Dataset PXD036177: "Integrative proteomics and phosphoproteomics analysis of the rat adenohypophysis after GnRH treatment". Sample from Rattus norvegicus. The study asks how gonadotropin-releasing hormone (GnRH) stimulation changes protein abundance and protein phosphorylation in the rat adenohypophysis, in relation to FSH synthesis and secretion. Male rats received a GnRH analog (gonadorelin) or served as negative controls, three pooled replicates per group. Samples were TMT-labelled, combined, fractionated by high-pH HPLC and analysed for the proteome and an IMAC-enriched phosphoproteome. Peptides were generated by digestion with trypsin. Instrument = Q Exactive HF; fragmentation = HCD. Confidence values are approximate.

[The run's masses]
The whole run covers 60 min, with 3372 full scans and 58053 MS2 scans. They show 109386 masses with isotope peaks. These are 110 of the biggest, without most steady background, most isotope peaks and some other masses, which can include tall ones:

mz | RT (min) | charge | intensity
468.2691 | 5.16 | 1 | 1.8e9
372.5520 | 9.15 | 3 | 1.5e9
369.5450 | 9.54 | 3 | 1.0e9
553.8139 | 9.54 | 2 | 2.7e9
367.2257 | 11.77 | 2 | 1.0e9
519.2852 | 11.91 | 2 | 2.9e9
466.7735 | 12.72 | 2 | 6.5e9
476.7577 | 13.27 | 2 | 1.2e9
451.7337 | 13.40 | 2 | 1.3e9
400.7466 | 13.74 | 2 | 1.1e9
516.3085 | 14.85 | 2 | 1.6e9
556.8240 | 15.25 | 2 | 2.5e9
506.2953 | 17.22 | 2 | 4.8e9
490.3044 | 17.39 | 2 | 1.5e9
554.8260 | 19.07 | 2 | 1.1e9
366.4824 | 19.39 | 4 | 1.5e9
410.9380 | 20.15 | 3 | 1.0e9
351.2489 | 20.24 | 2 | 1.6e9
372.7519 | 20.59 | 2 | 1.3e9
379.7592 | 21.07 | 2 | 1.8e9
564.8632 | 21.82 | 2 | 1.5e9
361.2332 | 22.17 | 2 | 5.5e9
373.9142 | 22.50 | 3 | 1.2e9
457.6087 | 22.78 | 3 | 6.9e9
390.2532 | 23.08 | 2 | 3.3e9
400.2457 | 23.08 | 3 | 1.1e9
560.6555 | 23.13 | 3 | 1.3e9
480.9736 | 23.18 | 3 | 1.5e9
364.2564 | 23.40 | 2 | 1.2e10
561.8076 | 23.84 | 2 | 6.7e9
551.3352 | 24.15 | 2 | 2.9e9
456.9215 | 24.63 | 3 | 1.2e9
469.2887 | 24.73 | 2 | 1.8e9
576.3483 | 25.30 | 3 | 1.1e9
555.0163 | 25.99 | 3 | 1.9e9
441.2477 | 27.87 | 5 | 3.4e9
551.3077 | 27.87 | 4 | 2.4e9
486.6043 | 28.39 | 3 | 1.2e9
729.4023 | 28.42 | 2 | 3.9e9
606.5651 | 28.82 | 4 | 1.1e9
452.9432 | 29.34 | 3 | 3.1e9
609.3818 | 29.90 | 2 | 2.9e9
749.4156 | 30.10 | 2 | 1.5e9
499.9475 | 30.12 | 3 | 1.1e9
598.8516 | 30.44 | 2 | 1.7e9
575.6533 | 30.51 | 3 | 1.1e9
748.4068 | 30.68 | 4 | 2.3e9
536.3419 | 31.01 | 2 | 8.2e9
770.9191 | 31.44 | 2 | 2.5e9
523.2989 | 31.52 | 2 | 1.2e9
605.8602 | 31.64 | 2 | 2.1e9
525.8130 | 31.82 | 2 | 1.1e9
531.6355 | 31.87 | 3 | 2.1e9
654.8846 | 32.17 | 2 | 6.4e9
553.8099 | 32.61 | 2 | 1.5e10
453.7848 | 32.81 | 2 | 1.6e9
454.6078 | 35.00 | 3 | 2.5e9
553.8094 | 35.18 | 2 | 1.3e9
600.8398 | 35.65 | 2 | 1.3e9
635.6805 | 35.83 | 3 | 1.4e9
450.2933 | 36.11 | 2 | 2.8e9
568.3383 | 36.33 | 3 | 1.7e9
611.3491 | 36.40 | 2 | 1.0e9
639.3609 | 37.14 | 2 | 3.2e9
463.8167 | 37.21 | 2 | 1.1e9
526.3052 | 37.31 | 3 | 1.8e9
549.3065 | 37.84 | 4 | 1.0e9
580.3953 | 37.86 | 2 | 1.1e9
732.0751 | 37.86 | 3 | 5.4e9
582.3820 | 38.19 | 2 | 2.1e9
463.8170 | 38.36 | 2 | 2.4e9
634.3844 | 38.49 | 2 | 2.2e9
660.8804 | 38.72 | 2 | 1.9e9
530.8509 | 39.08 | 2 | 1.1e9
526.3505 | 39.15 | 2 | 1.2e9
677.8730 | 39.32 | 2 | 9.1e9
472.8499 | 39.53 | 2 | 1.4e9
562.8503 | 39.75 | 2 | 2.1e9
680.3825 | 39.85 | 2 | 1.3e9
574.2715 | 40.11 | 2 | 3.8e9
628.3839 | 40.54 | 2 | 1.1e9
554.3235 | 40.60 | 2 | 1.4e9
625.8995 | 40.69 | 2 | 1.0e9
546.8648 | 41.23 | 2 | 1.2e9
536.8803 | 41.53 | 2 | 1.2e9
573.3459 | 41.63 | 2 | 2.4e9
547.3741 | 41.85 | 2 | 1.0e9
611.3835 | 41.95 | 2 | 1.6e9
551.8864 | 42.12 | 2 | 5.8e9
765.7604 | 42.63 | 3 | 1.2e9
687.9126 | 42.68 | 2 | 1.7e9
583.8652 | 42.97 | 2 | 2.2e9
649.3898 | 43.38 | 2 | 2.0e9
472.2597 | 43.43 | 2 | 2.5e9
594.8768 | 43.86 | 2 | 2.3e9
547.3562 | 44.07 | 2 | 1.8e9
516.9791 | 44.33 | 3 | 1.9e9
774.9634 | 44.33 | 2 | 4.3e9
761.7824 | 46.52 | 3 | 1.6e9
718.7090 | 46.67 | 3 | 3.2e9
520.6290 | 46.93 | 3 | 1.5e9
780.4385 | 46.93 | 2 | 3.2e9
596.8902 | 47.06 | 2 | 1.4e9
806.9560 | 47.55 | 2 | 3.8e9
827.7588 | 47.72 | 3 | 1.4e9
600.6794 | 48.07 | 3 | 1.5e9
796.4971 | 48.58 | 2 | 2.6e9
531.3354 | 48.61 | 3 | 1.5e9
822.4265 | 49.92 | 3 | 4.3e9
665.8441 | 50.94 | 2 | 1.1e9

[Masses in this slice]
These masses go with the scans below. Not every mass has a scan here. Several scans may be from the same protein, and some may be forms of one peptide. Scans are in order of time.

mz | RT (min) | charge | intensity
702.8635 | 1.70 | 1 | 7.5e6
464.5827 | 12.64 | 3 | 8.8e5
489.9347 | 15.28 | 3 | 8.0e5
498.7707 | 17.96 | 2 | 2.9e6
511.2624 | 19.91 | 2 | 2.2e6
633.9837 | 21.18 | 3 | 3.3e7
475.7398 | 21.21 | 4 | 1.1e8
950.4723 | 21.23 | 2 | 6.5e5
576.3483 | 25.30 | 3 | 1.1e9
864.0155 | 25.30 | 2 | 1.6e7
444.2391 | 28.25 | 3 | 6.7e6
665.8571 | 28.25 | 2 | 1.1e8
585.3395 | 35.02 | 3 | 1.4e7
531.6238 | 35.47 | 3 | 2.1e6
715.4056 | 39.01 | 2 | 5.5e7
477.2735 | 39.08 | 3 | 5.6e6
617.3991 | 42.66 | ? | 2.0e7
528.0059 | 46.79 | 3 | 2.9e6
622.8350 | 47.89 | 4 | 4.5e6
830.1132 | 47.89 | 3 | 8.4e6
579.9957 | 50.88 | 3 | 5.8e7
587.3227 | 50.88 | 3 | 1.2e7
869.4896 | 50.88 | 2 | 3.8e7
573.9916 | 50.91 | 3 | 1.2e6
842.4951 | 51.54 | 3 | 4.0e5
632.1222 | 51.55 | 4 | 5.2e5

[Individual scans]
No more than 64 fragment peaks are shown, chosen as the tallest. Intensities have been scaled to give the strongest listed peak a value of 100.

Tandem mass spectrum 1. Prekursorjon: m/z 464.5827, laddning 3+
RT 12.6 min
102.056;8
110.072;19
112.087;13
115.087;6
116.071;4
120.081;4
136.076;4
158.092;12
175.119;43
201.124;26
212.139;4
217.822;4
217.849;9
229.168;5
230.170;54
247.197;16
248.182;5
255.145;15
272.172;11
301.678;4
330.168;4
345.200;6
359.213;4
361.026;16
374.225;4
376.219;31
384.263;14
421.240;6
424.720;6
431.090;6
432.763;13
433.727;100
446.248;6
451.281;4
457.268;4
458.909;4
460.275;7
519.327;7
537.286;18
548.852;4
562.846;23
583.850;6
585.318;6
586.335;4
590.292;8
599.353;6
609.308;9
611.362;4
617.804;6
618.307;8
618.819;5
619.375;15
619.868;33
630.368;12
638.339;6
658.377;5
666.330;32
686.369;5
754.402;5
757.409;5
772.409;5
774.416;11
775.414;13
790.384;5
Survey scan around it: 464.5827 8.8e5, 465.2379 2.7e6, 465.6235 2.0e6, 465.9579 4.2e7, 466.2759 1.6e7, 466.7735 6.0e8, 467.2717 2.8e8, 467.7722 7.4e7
Ions assigned: nothing assigned
Peptide matches: unassigned

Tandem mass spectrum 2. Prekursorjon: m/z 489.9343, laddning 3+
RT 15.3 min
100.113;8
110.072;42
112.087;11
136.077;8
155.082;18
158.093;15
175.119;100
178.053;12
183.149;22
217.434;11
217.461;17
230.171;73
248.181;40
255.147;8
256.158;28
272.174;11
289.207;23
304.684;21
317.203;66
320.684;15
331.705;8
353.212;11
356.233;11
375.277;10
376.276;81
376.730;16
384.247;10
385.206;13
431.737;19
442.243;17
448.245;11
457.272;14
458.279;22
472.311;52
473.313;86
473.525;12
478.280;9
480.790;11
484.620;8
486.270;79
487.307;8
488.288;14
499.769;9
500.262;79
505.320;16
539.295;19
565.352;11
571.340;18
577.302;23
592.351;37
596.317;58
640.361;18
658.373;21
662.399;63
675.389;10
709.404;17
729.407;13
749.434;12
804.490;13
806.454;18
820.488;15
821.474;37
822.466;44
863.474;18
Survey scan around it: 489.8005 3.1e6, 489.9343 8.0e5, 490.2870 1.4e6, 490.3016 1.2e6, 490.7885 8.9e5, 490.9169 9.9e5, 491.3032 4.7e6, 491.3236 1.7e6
Ions assigned: 376.276 y1 +K(tmt) | 505.320 y2 +E | 592.351 y3 +S | 571.340 b5 | 658.373 b6 +S | 729.407 b7 +A | 487.307 y2-H2O | 488.288 y2-NH3 | 675.389 y4-CH4SO | 640.361 b6-H2O | 230.171 tag ion
Peptide matches: {"(tmt)-AGAAASAM(ox)SEK(tmt)": "highly likely, 90%"}
Source protein: VPS35 endosomal protein-sorting factor-like (Vps35l, Q5XI83)

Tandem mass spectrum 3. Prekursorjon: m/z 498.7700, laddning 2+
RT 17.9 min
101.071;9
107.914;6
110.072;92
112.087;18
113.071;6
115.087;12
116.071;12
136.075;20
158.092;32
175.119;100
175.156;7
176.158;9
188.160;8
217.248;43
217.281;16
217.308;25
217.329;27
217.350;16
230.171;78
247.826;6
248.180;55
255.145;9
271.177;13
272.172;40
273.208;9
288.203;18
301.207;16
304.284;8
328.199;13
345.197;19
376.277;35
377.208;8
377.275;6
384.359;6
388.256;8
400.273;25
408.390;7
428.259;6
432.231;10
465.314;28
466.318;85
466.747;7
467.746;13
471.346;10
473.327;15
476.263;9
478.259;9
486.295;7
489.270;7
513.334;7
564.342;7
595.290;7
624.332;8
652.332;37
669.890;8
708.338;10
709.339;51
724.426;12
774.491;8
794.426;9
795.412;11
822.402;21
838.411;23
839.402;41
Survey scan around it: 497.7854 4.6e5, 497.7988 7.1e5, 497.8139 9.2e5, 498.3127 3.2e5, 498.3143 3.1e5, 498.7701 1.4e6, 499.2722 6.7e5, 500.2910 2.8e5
Ions assigned: 175.119 y1 +R | 288.203 y2 +L | 652.332 y6 | 345.197 b1 +(tmt)-D | 432.231 b2 +S | 595.290 b3 +Y | 709.339 b5 +GG | 158.092 y1-NH3 | 271.177 y2-NH3 | 328.199 y3-NH3 | 112.087 immonium R-NH3 | 136.075 immonium Y | 230.171 tag ion
Peptide matches: {"(tmt)-DSYGGLR": "highly likely, 90%"}
Source protein: Ubiquitin carboxyl-terminal hydrolase 28 (Usp28, D3ZJ96)

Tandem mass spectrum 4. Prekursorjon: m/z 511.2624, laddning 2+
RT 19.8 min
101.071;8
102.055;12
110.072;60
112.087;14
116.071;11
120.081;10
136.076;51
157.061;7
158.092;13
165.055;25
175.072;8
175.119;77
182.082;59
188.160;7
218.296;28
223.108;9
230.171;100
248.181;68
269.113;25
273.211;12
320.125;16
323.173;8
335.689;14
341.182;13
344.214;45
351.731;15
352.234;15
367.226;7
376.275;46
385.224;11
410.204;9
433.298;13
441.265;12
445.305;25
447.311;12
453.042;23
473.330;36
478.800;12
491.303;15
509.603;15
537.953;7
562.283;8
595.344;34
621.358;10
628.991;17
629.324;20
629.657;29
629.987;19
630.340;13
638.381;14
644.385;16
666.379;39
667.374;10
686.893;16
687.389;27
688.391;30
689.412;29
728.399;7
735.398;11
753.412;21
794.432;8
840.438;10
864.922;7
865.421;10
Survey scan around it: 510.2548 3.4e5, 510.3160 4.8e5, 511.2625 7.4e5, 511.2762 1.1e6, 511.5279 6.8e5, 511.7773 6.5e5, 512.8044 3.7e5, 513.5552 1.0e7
Ions assigned: 182.082 y1 +Y | 269.113 y2 +S | 344.214 b1 +(tmt)-N | 441.265 b2 +P | 595.344 b4 +PG | 666.379 b5 +A | 753.412 b6 +S | 840.438 b7 +S | 735.398 b6-H2O | 638.381 a5 | 323.173 int. PPGA | 410.204 int. PPGAS | 136.076 immonium Y | 230.171 tag ion
Peptide matches: {"(tmt)-NPPGASSY": "almost certain, 99%"}
Source protein: Heterogeneous nuclear ribonucleoprotein U-like 1 (Hnrnpul1, D4A962)

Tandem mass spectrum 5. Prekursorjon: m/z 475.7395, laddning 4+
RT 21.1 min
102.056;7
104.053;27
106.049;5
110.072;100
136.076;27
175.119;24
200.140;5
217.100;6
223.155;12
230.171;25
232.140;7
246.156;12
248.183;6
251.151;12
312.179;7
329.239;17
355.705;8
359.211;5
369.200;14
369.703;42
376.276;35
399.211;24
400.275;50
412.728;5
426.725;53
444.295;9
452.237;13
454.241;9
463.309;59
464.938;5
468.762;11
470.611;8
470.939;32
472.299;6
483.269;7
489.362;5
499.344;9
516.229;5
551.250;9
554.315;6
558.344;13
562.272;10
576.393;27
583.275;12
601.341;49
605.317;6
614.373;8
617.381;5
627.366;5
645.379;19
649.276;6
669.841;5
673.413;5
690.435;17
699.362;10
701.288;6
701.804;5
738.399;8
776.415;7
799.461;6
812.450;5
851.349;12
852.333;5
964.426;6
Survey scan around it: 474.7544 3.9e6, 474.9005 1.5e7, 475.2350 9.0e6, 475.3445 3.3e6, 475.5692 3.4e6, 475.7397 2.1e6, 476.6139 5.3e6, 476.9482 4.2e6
Ions assigned: 175.119 y1 +R | 312.179 y2 +H | 399.211 y3 +S | 562.272 y4 +Y | 851.349 y6 +C(cam)E | 964.426 y7 +I | 551.250 y8++ +H | 329.239 b1 +(tmt)-V | 400.275 b2 +A | 499.344 b3 +V | 614.373 b4 +D | 799.461 b6 +GQ | 468.762 b7++ +H | 605.317 b9++ +IC(cam) | 669.841 b10++ +E | 102.056 immonium E | 110.072 immonium H | 136.076 immonium Y | 230.171 tag ion
Peptide matches: {"(tmt)-VAVDGQHIC(cam)EYSHR": "almost certain, 99%"}
Source protein: Galectin-5 (Lgals5, P47967)
Probable co-eluting peptide: (tmt)-EIEHNLSK(tmt), charge 3, m/z 476.61; its peaks: 376.276 y1 | 463.309 y2 | 472.299 b2 | 576.393 y3 | 601.341 b3 | 690.435 y4 | 738.399 b4

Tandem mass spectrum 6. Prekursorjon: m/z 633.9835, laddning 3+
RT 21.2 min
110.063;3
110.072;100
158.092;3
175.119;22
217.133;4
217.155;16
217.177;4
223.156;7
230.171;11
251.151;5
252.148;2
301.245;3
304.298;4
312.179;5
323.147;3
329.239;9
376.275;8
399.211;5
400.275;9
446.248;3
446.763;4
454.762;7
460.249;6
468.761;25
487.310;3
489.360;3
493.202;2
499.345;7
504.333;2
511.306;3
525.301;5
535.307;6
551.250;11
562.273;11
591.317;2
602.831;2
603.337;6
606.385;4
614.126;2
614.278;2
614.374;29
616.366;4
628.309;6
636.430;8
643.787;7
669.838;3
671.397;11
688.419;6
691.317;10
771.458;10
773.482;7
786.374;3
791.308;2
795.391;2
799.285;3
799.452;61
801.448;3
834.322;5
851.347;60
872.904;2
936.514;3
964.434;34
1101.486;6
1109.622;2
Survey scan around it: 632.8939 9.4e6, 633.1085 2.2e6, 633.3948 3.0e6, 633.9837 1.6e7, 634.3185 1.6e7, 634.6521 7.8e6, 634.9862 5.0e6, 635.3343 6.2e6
Same neutral mass as scan 5, in a different charge state and at about the same time. Shared peaks include that scan's b10++, y1, y2, y3, y4, y6, y7 and y8++.
Ions assigned: 175.119 y1 +R | 312.179 y2 +H | 399.211 y3 +S | 562.273 y4 +Y | 691.317 y5 +E | 851.347 y6 +C(cam) | 964.434 y7 +I | 1101.486 y8 +H | 551.250 y8++ | 643.787 y10++ +GQ | 329.239 b1 +(tmt)-V | 400.275 b2 +A | 499.345 b3 +V | 614.374 b4 +D | 671.397 b5 +G | 799.452 b6 +Q | 936.514 b7 +H | 468.761 b7++ | 525.301 b8++ +I | 669.838 b10++ +C(cam)E | 158.092 y1-NH3 | 834.322 y6-NH3 | 460.249 b7-NH3++ | 786.374 b12-NH3++ | 301.245 a1 | 771.458 a6 | 628.309 parent-NH3+++ | 223.156 int. HI-CO | 251.151 int. HI | 323.147 int. GQH | 110.072 immonium H | 230.171 tag ion
Peptide matches: {"(tmt)-VAVDGQHIC(cam)EYSHR": "almost certain, 99%"}
Source protein: Galectin-5 (Lgals5, P47967)

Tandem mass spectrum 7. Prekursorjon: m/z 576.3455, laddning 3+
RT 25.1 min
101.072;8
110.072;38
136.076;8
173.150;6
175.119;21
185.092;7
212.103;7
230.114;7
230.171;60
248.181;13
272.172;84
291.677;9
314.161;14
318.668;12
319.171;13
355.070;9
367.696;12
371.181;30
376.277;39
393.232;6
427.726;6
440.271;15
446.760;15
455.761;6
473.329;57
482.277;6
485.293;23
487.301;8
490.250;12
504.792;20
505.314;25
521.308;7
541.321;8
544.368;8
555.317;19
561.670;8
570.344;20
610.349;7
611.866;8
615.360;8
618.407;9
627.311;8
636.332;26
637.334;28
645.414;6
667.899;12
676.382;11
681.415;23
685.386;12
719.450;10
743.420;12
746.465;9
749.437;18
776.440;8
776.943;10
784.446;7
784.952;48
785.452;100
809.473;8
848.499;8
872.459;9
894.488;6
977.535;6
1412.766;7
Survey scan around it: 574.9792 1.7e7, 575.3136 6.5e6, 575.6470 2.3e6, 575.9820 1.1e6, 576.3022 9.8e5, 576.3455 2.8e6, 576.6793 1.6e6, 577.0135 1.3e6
Ions assigned: 376.277 y1 +K(tmt) | 473.329 y2 +P | 544.368 y3 +A | 645.414 y4 +T | 746.465 y5 +T | 485.293 b3 +(tmt)-SPA | 681.415 b5 +PV | 809.473 b6 +Q | 570.344 parent-H2O+++ | 101.072 immonium Q | 230.171 tag ion
Peptide matches: {"(tmt)-SPAPVQTATTAPK(tmt)": "almost certain, 98%"}
Source protein: Eukaryotic translation initiation factor 4 gamma, 3 (Eif4g3, A0A8I6A378)
Probable co-eluting peptide: (tmt)-YK(tmt)EETIEK(tmt), charge 3, m/z 576.35; its peaks: 618.407 y3 | 719.450 y4 | 848.499 y5 | 977.535 y6

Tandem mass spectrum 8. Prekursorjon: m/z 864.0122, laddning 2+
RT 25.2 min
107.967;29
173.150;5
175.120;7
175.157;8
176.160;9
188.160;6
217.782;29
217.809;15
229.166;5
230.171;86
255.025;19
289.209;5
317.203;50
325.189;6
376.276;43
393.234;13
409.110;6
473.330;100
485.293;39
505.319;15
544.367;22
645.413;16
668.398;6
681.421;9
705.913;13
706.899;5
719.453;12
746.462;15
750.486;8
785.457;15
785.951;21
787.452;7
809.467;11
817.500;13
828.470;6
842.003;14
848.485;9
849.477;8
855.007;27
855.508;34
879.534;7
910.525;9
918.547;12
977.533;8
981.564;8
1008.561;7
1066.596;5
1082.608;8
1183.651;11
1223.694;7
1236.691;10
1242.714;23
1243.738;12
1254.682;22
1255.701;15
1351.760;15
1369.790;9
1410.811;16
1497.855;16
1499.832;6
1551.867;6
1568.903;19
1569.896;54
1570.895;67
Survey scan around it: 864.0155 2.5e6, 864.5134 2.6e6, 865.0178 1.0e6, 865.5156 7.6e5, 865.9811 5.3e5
Same neutral mass as scan 7, in a different charge state and at about the same time. Shared peaks include scan 7's b3, b5, b6, y1, y2, y3, y4 and y5.
Ions assigned: 376.276 y1 +K(tmt) | 473.330 y2 +P | 544.367 y3 +A | 645.413 y4 +T | 746.462 y5 +T | 817.500 y6 +A | 918.547 y7 +T | 1410.811 y12 | 705.913 y12++ | 317.203 b1 +(tmt)-S | 485.293 b3 +PA | 681.421 b5 +PV | 809.467 b6 +Q | 910.525 b7 +T | 981.564 b8 +A | 1082.608 b9 +T | 1183.651 b10 +T | 1254.682 b11 +A | 1236.691 b11-H2O | 289.209 a1 | 855.007 parent-H2O++ | 325.189 int. PVQ | 230.171 tag ion | 855.508 parent-H2O++ M+1
Peptide matches: {"(tmt)-SPAPVQTATTAPK(tmt)": "almost certain, 99%"}
Source protein: Eukaryotic translation initiation factor 4 gamma, 3 (Eif4g3, A0A8I6A378)

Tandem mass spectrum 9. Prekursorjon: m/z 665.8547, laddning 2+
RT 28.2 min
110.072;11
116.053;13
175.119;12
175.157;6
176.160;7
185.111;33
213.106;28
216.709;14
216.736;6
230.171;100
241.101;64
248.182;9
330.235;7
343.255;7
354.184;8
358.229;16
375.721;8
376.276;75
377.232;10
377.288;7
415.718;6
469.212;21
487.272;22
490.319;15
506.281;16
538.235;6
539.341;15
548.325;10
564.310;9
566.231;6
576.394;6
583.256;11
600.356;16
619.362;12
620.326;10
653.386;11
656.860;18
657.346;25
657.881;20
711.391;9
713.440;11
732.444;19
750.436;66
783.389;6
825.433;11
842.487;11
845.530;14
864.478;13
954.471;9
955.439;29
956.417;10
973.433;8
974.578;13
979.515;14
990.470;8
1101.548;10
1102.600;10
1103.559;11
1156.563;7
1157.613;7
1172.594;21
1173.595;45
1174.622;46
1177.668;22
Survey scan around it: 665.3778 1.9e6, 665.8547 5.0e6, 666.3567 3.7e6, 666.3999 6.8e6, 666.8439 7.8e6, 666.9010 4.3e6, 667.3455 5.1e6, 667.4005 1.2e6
Ions assigned: 376.276 y1 +K(tmt) | 548.325 y3 +GD | 711.391 y4 +Y | 825.433 y5 +N | 954.471 y6 +E | 506.281 b2 +(tmt)-FE | 620.326 b3 +N | 783.389 b4 +Y | 955.439 b6 +GD | 657.346 parent-NH3++ | 230.171 tag ion
Peptide matches: {"(tmt)-FENYGDK(tmt)": "almost certain, 99%"}
Source protein: Heterogeneous nuclear ribonucleoprotein U-like 1 (Hnrnpul1, D4A962)
Probable co-eluting peptide: (tmt)-QEILENK(tmt), charge 2, m/z 666.40; its peaks: 487.272 b2 | 490.319 y2 | 600.356 b3 | 619.362 y3 | 713.440 b4 | 732.444 y4 | 842.487 b5 | 845.530 y5 | 974.578 y6

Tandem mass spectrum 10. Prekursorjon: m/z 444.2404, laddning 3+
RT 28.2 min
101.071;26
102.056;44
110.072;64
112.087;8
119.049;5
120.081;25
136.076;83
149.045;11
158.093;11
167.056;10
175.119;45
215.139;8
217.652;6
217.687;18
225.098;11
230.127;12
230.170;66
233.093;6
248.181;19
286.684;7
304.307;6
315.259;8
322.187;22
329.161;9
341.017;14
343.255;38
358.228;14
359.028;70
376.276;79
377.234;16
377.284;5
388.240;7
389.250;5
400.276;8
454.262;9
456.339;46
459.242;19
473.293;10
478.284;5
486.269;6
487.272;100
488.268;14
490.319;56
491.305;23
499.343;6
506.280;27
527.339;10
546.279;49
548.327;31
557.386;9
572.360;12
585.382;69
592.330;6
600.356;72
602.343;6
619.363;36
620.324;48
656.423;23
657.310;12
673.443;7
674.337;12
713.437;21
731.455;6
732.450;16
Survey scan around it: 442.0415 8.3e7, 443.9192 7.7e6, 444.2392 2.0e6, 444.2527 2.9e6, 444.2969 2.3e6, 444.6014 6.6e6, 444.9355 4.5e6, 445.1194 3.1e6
Same neutral mass as scan 9, in a different charge state and at about the same time. The peaks in common include that scan's b2, b3, y1 and y3.
Ions assigned: 376.276 y1 +K(tmt) | 491.305 y2 +D | 548.327 y3 +G | 377.234 b1 +(tmt)-F | 506.280 b2 +E | 620.324 b3 +N | 473.293 y2-H2O | 488.268 b2-H2O | 478.284 a2 | 592.330 a3 | 102.056 immonium E | 120.081 immonium F | 136.076 immonium Y | 230.170 tag ion
Peptide matches: {"(tmt)-FENYGDK(tmt)": "almost certain, 98%"}
Source protein: Heterogeneous nuclear ribonucleoprotein U-like 1 (Hnrnpul1, D4A962)

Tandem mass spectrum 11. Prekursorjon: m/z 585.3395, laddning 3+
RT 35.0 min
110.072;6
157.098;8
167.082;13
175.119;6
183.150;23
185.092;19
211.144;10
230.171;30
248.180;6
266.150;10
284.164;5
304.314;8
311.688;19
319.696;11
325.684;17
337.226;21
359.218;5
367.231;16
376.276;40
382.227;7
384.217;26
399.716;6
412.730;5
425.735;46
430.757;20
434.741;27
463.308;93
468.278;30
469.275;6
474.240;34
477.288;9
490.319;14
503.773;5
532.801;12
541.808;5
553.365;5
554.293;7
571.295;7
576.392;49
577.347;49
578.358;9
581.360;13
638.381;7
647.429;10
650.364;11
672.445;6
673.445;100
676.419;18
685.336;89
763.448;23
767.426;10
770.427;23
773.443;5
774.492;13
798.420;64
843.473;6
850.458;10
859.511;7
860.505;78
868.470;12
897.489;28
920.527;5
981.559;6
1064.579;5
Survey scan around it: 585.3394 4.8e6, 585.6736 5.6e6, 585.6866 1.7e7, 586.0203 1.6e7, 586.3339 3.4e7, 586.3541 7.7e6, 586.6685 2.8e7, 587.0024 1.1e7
Ions assigned: 376.276 y1 +K(tmt) | 463.308 y2 +S | 576.392 y3 +L | 647.429 y4 +A | 920.527 y7 +GDT | 367.231 b1 +(tmt)-H | 650.364 b3 +PW | 325.684 b3++ | 763.448 b4 +I | 382.227 b4++ | 503.773 b7++ +AGD | 554.293 b8++ +T | 110.072 immonium H | 230.171 tag ion
Peptide matches: {"(tmt)-HPWIAGDTALSK(tmt)": "almost certain, 99%"}
Source protein: calcium/calmodulin-dependent protein kinase (Camk1d, A6JLY7)
Probable co-eluting peptide: (tmt)-THLGETLTPLSK(tmt), charge 3, m/z 585.69; its peaks: 468.278 b2 | 581.360 b3 | 638.381 b4 | 673.445 y4 | 767.426 b5 | 774.492 y5 | 868.470 b6 | 981.559 b7

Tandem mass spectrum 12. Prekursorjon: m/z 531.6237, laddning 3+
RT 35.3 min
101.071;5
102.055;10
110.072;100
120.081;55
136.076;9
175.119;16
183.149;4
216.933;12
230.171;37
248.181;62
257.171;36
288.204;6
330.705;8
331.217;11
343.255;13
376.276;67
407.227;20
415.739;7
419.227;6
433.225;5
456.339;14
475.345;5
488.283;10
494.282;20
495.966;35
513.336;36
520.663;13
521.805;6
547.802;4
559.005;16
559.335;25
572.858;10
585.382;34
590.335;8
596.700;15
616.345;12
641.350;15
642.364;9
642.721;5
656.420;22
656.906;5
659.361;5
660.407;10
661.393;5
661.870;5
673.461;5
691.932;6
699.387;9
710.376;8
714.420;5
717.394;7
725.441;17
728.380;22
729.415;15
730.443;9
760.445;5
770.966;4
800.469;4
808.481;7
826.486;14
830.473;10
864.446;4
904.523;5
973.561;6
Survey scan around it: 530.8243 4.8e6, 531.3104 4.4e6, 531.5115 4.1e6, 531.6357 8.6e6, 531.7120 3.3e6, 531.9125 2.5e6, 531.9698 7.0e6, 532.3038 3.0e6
Ions assigned: 175.119 y1 +R | 488.283 y4 +AIE | 729.415 y6 +LQ | 343.255 b1 +(tmt)-I | 559.335 b3 +TD | 616.345 b4 +G | 717.394 b5 +T | 864.446 b6 +M(ox) | 699.387 b5-H2O | 101.071 immonium Q | 102.055 immonium E | 230.171 tag ion
Peptide matches: {"(tmt)-ITDGTM(ox)LQAIER": "highly likely, 90%"}
Source protein: Coatomer subunit gamma-2 (Copg2, D4ABY2)

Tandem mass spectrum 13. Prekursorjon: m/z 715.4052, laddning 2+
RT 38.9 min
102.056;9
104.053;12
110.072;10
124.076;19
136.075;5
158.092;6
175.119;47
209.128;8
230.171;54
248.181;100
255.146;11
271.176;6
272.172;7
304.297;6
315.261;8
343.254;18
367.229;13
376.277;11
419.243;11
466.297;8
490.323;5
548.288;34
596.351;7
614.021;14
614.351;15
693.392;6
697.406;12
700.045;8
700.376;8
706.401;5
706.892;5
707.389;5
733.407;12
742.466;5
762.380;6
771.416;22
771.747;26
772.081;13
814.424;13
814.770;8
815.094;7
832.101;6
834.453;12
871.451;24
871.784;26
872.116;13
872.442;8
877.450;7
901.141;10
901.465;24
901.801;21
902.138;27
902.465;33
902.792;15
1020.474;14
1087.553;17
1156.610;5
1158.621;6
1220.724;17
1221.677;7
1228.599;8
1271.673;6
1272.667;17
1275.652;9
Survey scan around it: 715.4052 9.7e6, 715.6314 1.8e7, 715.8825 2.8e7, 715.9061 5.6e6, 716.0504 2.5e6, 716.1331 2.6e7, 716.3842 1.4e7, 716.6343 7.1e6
Ions assigned: 175.119 y1 +R | 272.172 y2 +P | 596.351 y5 +PIN | 697.406 y6 +T | 1087.553 y9 +FNE | 343.254 b1 +(tmt)-I | 490.323 b2 +F | 733.407 b4 +NE | 834.453 b5 +T | 158.092 y1-NH3 | 255.146 y2-NH3 | 315.261 a1 | 706.401 parent-H2O++ | 706.892 parent-NH3++ | 102.056 immonium E | 230.171 tag ion | 707.389 parent-NH3++ M+1
Peptide matches: {"(tmt)-IFNETPINPR": "almost certain, 99%"}
Source protein: Coatomer subunit gamma-2 (Copg2, D4ABY2)

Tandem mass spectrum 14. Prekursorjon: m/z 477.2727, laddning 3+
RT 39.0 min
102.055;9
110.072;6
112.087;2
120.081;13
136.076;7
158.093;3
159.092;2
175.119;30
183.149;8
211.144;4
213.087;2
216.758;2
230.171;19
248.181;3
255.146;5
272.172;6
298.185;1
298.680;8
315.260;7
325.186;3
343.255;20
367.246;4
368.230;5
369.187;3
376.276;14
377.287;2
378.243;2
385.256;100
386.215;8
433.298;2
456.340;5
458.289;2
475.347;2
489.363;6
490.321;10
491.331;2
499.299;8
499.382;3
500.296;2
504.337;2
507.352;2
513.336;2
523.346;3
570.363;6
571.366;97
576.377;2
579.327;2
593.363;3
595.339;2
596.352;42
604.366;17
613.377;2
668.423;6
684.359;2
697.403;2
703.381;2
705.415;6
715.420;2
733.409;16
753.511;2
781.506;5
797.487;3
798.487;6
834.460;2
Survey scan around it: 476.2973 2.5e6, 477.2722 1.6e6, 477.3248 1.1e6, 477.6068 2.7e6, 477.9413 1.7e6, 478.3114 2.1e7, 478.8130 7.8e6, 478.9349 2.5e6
Same neutral mass as scan 13, in a different charge state and at about the same time. The peaks in common include that scan's b1, b2, b4, b5, y1, y2, y5 and y6.
Ions assigned: 175.119 y1 +R | 272.172 y2 +P | 386.215 y3 +N | 499.299 y4 +I | 596.352 y5 +P | 298.680 y5++ | 697.403 y6 +T | 343.255 b1 +(tmt)-I | 490.321 b2 +F | 604.366 b3 +N | 733.409 b4 +E | 834.460 b5 +T | 158.093 y1-NH3 | 255.146 y2-NH3 | 369.187 y3-NH3 | 579.327 y5-NH3 | 315.260 a1 | 576.377 a3 | 705.415 a4 | 325.186 int. PIN | 102.055 immonium E | 112.087 immonium R-NH3 | 120.081 immonium F | 230.171 tag ion
Peptide matches: {"(tmt)-IFNETPINPR": "almost certain, 99%"}
Source protein: Coatomer subunit gamma-2 (Copg2, D4ABY2)

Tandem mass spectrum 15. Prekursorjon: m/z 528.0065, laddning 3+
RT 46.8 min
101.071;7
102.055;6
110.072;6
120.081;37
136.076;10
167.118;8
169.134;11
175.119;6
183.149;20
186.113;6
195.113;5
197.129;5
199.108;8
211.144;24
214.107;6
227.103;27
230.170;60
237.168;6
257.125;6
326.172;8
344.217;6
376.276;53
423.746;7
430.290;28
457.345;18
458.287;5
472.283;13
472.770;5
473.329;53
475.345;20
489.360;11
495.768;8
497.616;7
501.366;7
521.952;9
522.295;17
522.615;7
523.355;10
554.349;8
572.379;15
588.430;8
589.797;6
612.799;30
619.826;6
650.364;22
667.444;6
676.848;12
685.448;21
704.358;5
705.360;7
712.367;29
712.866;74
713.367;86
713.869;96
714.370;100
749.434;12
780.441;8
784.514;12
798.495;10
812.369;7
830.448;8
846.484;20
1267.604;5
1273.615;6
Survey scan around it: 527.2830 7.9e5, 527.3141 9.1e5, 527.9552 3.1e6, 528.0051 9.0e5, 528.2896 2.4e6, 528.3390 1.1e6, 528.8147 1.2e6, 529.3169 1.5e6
Ions assigned: 376.276 y1 +K(tmt) | 473.329 y2 +P | 237.168 y2++ | 798.495 y5 +PEV | 685.448 b5 | 784.514 b6 +V | 554.349 b4-H2O | 102.055 immonium E | 230.170 tag ion
Peptide matches: {"(tmt)-AAISLVPEVPK(tmt)": "highly likely, 90%"}
Source protein: VPS35 endosomal protein-sorting factor-like (Vps35l, Q5XI83)

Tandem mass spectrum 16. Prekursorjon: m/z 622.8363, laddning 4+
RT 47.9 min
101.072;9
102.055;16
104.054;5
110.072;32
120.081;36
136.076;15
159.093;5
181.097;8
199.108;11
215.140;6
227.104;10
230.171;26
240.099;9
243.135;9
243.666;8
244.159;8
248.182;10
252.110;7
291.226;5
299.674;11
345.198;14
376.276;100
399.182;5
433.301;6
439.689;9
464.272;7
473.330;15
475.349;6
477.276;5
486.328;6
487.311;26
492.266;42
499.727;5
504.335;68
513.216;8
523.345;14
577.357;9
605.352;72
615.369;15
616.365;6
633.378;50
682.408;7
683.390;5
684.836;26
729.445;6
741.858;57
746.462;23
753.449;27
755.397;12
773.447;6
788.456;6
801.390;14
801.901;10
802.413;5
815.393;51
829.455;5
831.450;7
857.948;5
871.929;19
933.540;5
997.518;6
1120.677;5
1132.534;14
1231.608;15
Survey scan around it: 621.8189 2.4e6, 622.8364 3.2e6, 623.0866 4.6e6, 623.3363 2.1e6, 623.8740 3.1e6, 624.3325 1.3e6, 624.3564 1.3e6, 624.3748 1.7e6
Ions assigned: 376.276 y1 +K(tmt) | 504.335 y2 +Q | 633.378 y3 +E | 746.462 y4 +L | 345.198 b1 +(tmt)-D | 492.266 b2 +F | 605.352 b3 +L | 831.450 b5 +PE | 1132.534 b8 +GED | 1231.608 b9 +V | 684.836 b10++ +H | 741.858 b11++ +N | 815.393 b12++ +F | 871.929 b13++ +L | 486.328 y2-H2O | 487.311 y2-NH3 | 244.159 y2-NH3++ | 615.369 y3-H2O | 464.272 a2 | 577.357 a3 | 199.108 int. PE-CO | 215.140 int. LE-CO | 227.104 int. PE | 243.135 int. LE | 252.110 int. HN | 101.072 immonium Q | 102.055 immonium E | 110.072 immonium H | 120.081 immonium F | 230.171 tag ion
Peptide matches: {"(tmt)-DFLPEGEDVHNFLLEQK(tmt)": "almost certain, 99%"}
Source protein: Eukaryotic translation initiation factor 4 gamma, 3 (Eif4g3, A0A8I6A378)

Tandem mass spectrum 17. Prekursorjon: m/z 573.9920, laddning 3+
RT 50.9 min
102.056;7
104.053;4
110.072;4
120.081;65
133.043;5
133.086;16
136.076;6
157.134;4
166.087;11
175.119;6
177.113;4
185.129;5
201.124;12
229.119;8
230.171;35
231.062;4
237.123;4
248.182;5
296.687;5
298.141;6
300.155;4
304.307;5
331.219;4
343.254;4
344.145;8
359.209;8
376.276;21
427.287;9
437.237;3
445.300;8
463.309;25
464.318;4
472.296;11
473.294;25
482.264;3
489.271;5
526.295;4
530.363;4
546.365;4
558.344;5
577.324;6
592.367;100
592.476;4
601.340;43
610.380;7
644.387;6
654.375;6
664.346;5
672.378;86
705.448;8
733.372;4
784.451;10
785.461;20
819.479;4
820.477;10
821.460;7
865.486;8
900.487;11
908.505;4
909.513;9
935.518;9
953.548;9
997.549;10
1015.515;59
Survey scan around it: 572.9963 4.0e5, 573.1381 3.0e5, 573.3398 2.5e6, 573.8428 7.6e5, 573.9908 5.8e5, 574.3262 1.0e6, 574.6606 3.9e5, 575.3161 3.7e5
Ions assigned: nothing assigned
Peptide matches: none found

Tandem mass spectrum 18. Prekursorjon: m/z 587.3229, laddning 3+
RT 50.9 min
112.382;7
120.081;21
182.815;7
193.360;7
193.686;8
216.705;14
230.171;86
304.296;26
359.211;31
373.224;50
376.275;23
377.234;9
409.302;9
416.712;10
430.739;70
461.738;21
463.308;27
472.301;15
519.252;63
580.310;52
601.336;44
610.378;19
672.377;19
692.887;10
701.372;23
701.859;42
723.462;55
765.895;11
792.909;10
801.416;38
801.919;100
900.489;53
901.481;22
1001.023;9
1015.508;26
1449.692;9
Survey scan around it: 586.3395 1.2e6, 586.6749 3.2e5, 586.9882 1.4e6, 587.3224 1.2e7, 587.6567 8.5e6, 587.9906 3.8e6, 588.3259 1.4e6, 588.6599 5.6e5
Ions assigned: 376.275 y1 +K(tmt) | 463.308 y2 +S | 610.378 y3 +F | 723.462 y4 +I | 430.739 y5++ +D(na) | 580.310 y8++ +ALD | 701.372 y10++ +LE | 359.211 b1 +(tmt)-E | 472.301 b2 +L | 601.336 b3 +E | 672.377 b4 +A | 900.489 b6 +LD | 120.081 immonium F | 230.171 tag ion
Peptide matches: {"(tmt)-ELEALDDIFSK(tmt) and a sodium ion in place of a proton (+21.982 Da), position not fixed by the fragments": "highly likely, 90%"}
Source protein: Neudesin (Nenf, Q6IUR5)

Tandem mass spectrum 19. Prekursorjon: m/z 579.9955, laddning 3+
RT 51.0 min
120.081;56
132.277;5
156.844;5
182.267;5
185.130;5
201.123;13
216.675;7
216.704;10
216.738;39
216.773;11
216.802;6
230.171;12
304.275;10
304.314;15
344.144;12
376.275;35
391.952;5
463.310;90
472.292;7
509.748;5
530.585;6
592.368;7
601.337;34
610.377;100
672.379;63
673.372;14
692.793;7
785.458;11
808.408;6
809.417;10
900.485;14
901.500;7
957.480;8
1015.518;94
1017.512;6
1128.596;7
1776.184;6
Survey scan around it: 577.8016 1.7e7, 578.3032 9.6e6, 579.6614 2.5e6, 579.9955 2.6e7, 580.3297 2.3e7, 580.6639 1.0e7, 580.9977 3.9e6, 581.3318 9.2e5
Relative to scan 18, this peptide measures about 21.98 Da lighter. Recurring here: scan 18's b2, b3, b4, b6, y1, y2 and y3.
Ions assigned: 376.275 y1 +K(tmt) | 463.310 y2 +S | 610.377 y3 +F | 472.292 b2 +(tmt)-EL | 601.337 b3 +E | 672.379 b4 +A | 785.458 b5 +L | 900.485 b6 +D | 1015.518 b7 +D | 1128.596 b8 +I | 592.368 y3-H2O | 344.144 int. LDD | 120.081 immonium F | 230.171 tag ion
Peptide matches: {"(tmt)-ELEALDDIFSK(tmt)": "almost certain, 99%"}
Source protein: Neudesin (Nenf, Q6IUR5)

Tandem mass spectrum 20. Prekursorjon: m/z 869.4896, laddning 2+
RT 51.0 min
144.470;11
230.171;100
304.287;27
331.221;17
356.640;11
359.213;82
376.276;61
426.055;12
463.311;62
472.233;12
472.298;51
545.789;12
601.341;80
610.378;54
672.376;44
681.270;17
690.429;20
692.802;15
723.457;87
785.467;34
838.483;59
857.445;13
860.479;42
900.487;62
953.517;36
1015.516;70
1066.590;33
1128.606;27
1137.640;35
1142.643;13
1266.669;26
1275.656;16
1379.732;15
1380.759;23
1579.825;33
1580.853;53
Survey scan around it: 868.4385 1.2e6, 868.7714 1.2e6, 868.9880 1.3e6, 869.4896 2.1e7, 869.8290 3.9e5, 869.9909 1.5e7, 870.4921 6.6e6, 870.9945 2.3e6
The same neutral mass as scan 19, at another charge and at about the same time. Shared peaks include that scan's b4, b5, b6, b7, b8, y1, y2 and y3.
Ions assigned: 376.276 y1 +K(tmt) | 463.311 y2 +S | 610.378 y3 +F | 723.457 y4 +I | 838.483 y5 +D | 953.517 y6 +D | 1066.590 y7 +L | 1137.640 y8 +A | 1266.669 y9 +E | 359.213 b1 +(tmt)-E | 472.298 b2 +L | 601.341 b3 +E | 672.376 b4 +A | 785.467 b5 +L | 900.487 b6 +D | 1015.516 b7 +D | 1128.606 b8 +I | 1275.656 b9 +F | 331.221 a1 | 860.479 parent-H2O++ | 230.171 tag ion
Peptide matches: {"(tmt)-ELEALDDIFSK(tmt)": "almost certain, 99%"}
Source protein: Neudesin (Nenf, Q6IUR5)

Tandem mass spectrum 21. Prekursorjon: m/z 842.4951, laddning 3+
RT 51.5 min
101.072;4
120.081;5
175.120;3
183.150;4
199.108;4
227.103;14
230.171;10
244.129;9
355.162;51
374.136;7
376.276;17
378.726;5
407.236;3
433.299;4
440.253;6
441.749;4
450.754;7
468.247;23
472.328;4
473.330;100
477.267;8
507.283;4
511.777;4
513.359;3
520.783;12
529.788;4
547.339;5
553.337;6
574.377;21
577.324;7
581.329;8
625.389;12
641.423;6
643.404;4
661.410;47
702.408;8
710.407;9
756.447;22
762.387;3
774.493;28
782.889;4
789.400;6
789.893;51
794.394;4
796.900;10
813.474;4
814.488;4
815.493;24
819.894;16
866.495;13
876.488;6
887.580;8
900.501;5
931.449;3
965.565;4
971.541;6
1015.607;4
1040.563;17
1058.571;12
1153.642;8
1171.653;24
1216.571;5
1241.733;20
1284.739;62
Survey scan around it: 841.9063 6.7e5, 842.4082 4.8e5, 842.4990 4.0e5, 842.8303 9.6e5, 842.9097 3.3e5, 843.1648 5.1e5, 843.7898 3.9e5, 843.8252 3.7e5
Ions assigned: 376.276 y1 +K(tmt) | 473.330 y2 +P | 574.377 y3 +T | 661.410 y4 +S | 774.493 y5 +L | 887.580 y6 +L | 1241.733 y9 +PEQ | 513.359 b3 +(tmt)-LGL | 641.423 b4 +Q | 756.447 b5 +D | 813.474 b6 +G | 900.501 b7 +S | 971.541 b8 +A | 1058.571 b9 +S | 1171.653 b10 +L | 1284.739 b11 +L | 643.404 y4-H2O | 1040.563 b9-H2O | 1153.642 b10-H2O | 199.108 int. TP | 227.103 int. PE | 355.162 int. PEQ | 468.247 int. LPEQ | 581.329 int. PEQLL | 101.072 immonium Q | 230.171 tag ion
Peptide matches: {"(tmt)-LGLQDGSASLLPEQLLSTPK(tmt)": "almost certain, 99%"}
Source protein: RAB6-interacting golgin (Gorab, B1H222)

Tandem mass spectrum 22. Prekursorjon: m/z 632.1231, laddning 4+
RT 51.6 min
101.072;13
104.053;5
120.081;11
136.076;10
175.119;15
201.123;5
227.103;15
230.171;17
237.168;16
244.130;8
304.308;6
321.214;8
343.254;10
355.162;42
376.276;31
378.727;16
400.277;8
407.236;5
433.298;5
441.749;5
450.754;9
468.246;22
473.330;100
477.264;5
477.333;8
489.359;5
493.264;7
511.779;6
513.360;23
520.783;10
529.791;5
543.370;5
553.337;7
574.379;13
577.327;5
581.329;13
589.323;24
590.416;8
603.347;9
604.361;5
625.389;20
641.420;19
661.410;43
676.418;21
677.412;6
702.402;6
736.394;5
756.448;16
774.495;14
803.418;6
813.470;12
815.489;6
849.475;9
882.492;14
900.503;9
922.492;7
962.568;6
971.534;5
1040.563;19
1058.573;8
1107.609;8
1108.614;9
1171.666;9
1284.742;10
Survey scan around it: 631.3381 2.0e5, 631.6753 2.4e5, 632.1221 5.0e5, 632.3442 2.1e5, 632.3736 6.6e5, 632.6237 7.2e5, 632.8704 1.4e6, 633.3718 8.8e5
The same neutral mass as scan 21, at another charge and at about the same time. The peaks in common include that scan's b9, b10, b11, y1, y2, y3, y4 and y5.
Ions assigned: 376.276 y1 +K(tmt) | 473.330 y2 +P | 237.168 y2++ | 574.379 y3 +T | 661.410 y4 +S | 774.495 y5 +L | 343.254 b1 +(tmt)-L | 400.277 b2 +G | 513.360 b3 +L | 641.420 b4 +Q | 756.448 b5 +D | 813.470 b6 +G | 900.503 b7 +S | 971.534 b8 +A | 1058.573 b9 +S | 1171.666 b10 +L | 1284.742 b11 +L | 882.492 b7-H2O | 1040.563 b9-H2O | 201.123 int. SL | 227.103 int. PE | 355.162 int. PEQ | 468.246 int. LPEQ | 581.329 int. PEQLL | 101.072 immonium Q | 230.171 tag ion
Peptide matches: {"(tmt)-LGLQDGSASLLPEQLLSTPK(tmt)": "almost certain, 99%"}
Source protein: RAB6-interacting golgin (Gorab, B1H222)
Probable co-eluting peptide: (tmt)-LMDFLLQR, charge 2, m/z 632.87; its peaks: 175.119 y1 | 589.323 b3 | 676.418 y5 | 736.394 b4 | 849.475 b5 | 962.568 b6

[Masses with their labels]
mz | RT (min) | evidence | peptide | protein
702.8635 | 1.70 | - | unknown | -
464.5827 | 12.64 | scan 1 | unknown | -
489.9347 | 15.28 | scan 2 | (tmt)-AGAAASAM(ox)SEK(tmt) | Vps35l
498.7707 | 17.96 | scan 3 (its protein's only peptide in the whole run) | (tmt)-DSYGGLR | Usp28 (rests on one peptide)
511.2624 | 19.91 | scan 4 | (tmt)-NPPGASSY | Hnrnpul1
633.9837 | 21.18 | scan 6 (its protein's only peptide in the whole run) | (tmt)-VAVDGQHIC(cam)EYSHR | Lgals5 (rests on one peptide)
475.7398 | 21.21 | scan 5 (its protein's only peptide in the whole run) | (tmt)-VAVDGQHIC(cam)EYSHR | Lgals5 (rests on one peptide)
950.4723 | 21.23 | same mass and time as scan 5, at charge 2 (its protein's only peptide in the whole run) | (tmt)-VAVDGQHIC(cam)EYSHR | Lgals5 (rests on one peptide)
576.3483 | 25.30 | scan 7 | (tmt)-SPAPVQTATTAPK(tmt) | Eif4g3
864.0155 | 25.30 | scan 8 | (tmt)-SPAPVQTATTAPK(tmt) | Eif4g3
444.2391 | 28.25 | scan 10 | (tmt)-FENYGDK(tmt) | Hnrnpul1
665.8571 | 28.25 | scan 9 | (tmt)-FENYGDK(tmt) | Hnrnpul1
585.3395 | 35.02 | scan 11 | (tmt)-HPWIAGDTALSK(tmt) | Camk1d
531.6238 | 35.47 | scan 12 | (tmt)-ITDGTM(ox)LQAIER | Copg2
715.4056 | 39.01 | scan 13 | (tmt)-IFNETPINPR | Copg2
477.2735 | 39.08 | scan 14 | (tmt)-IFNETPINPR | Copg2
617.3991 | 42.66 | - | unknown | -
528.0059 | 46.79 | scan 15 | (tmt)-AAISLVPEVPK(tmt) | Vps35l
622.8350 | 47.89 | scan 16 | (tmt)-DFLPEGEDVHNFLLEQK(tmt) | Eif4g3
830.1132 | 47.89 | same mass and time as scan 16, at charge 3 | (tmt)-DFLPEGEDVHNFLLEQK(tmt) | Eif4g3
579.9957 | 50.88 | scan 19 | (tmt)-ELEALDDIFSK(tmt) | Nenf
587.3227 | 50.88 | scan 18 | (tmt)-ELEALDDIFSK(tmt) plus a sodium ion in place of a proton (+21.982 Da), site not determined | Nenf
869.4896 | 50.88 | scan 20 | (tmt)-ELEALDDIFSK(tmt) | Nenf
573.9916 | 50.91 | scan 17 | unknown | -
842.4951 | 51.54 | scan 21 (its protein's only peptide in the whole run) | (tmt)-LGLQDGSASLLPEQLLSTPK(tmt) | Gorab (rests on one peptide)
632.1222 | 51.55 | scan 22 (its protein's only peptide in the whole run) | (tmt)-LGLQDGSASLLPEQLLSTPK(tmt) | Gorab (rests on one peptide)

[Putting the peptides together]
- Scans 2 and 15: 2 peptides of VPS35 endosomal protein-sorting factor-like (Vps35l, Q5XI83). These scans cover residues 147-157 and 720-730 of its 936 residues.
- Scans 4, 9 and 10: 2 peptides of Heterogeneous nuclear ribonucleoprotein U-like 1 (Hnrnpul1, D4A962). These scans cover residues 318-324 and 726-733 of its 860 residues.
- Scans 7, 8 and 16: 2 peptides of Eukaryotic translation initiation factor 4 gamma, 3 (Eif4g3, A0A8I6A378). These scans cover residues 680-692 and 1569-1585 of its 1769 residues.
- Scans 12, 13 and 14: 2 peptides of Coatomer subunit gamma-2 (Copg2, D4ABY2). These scans cover residues 33-42 and 131-142 of its 715 residues.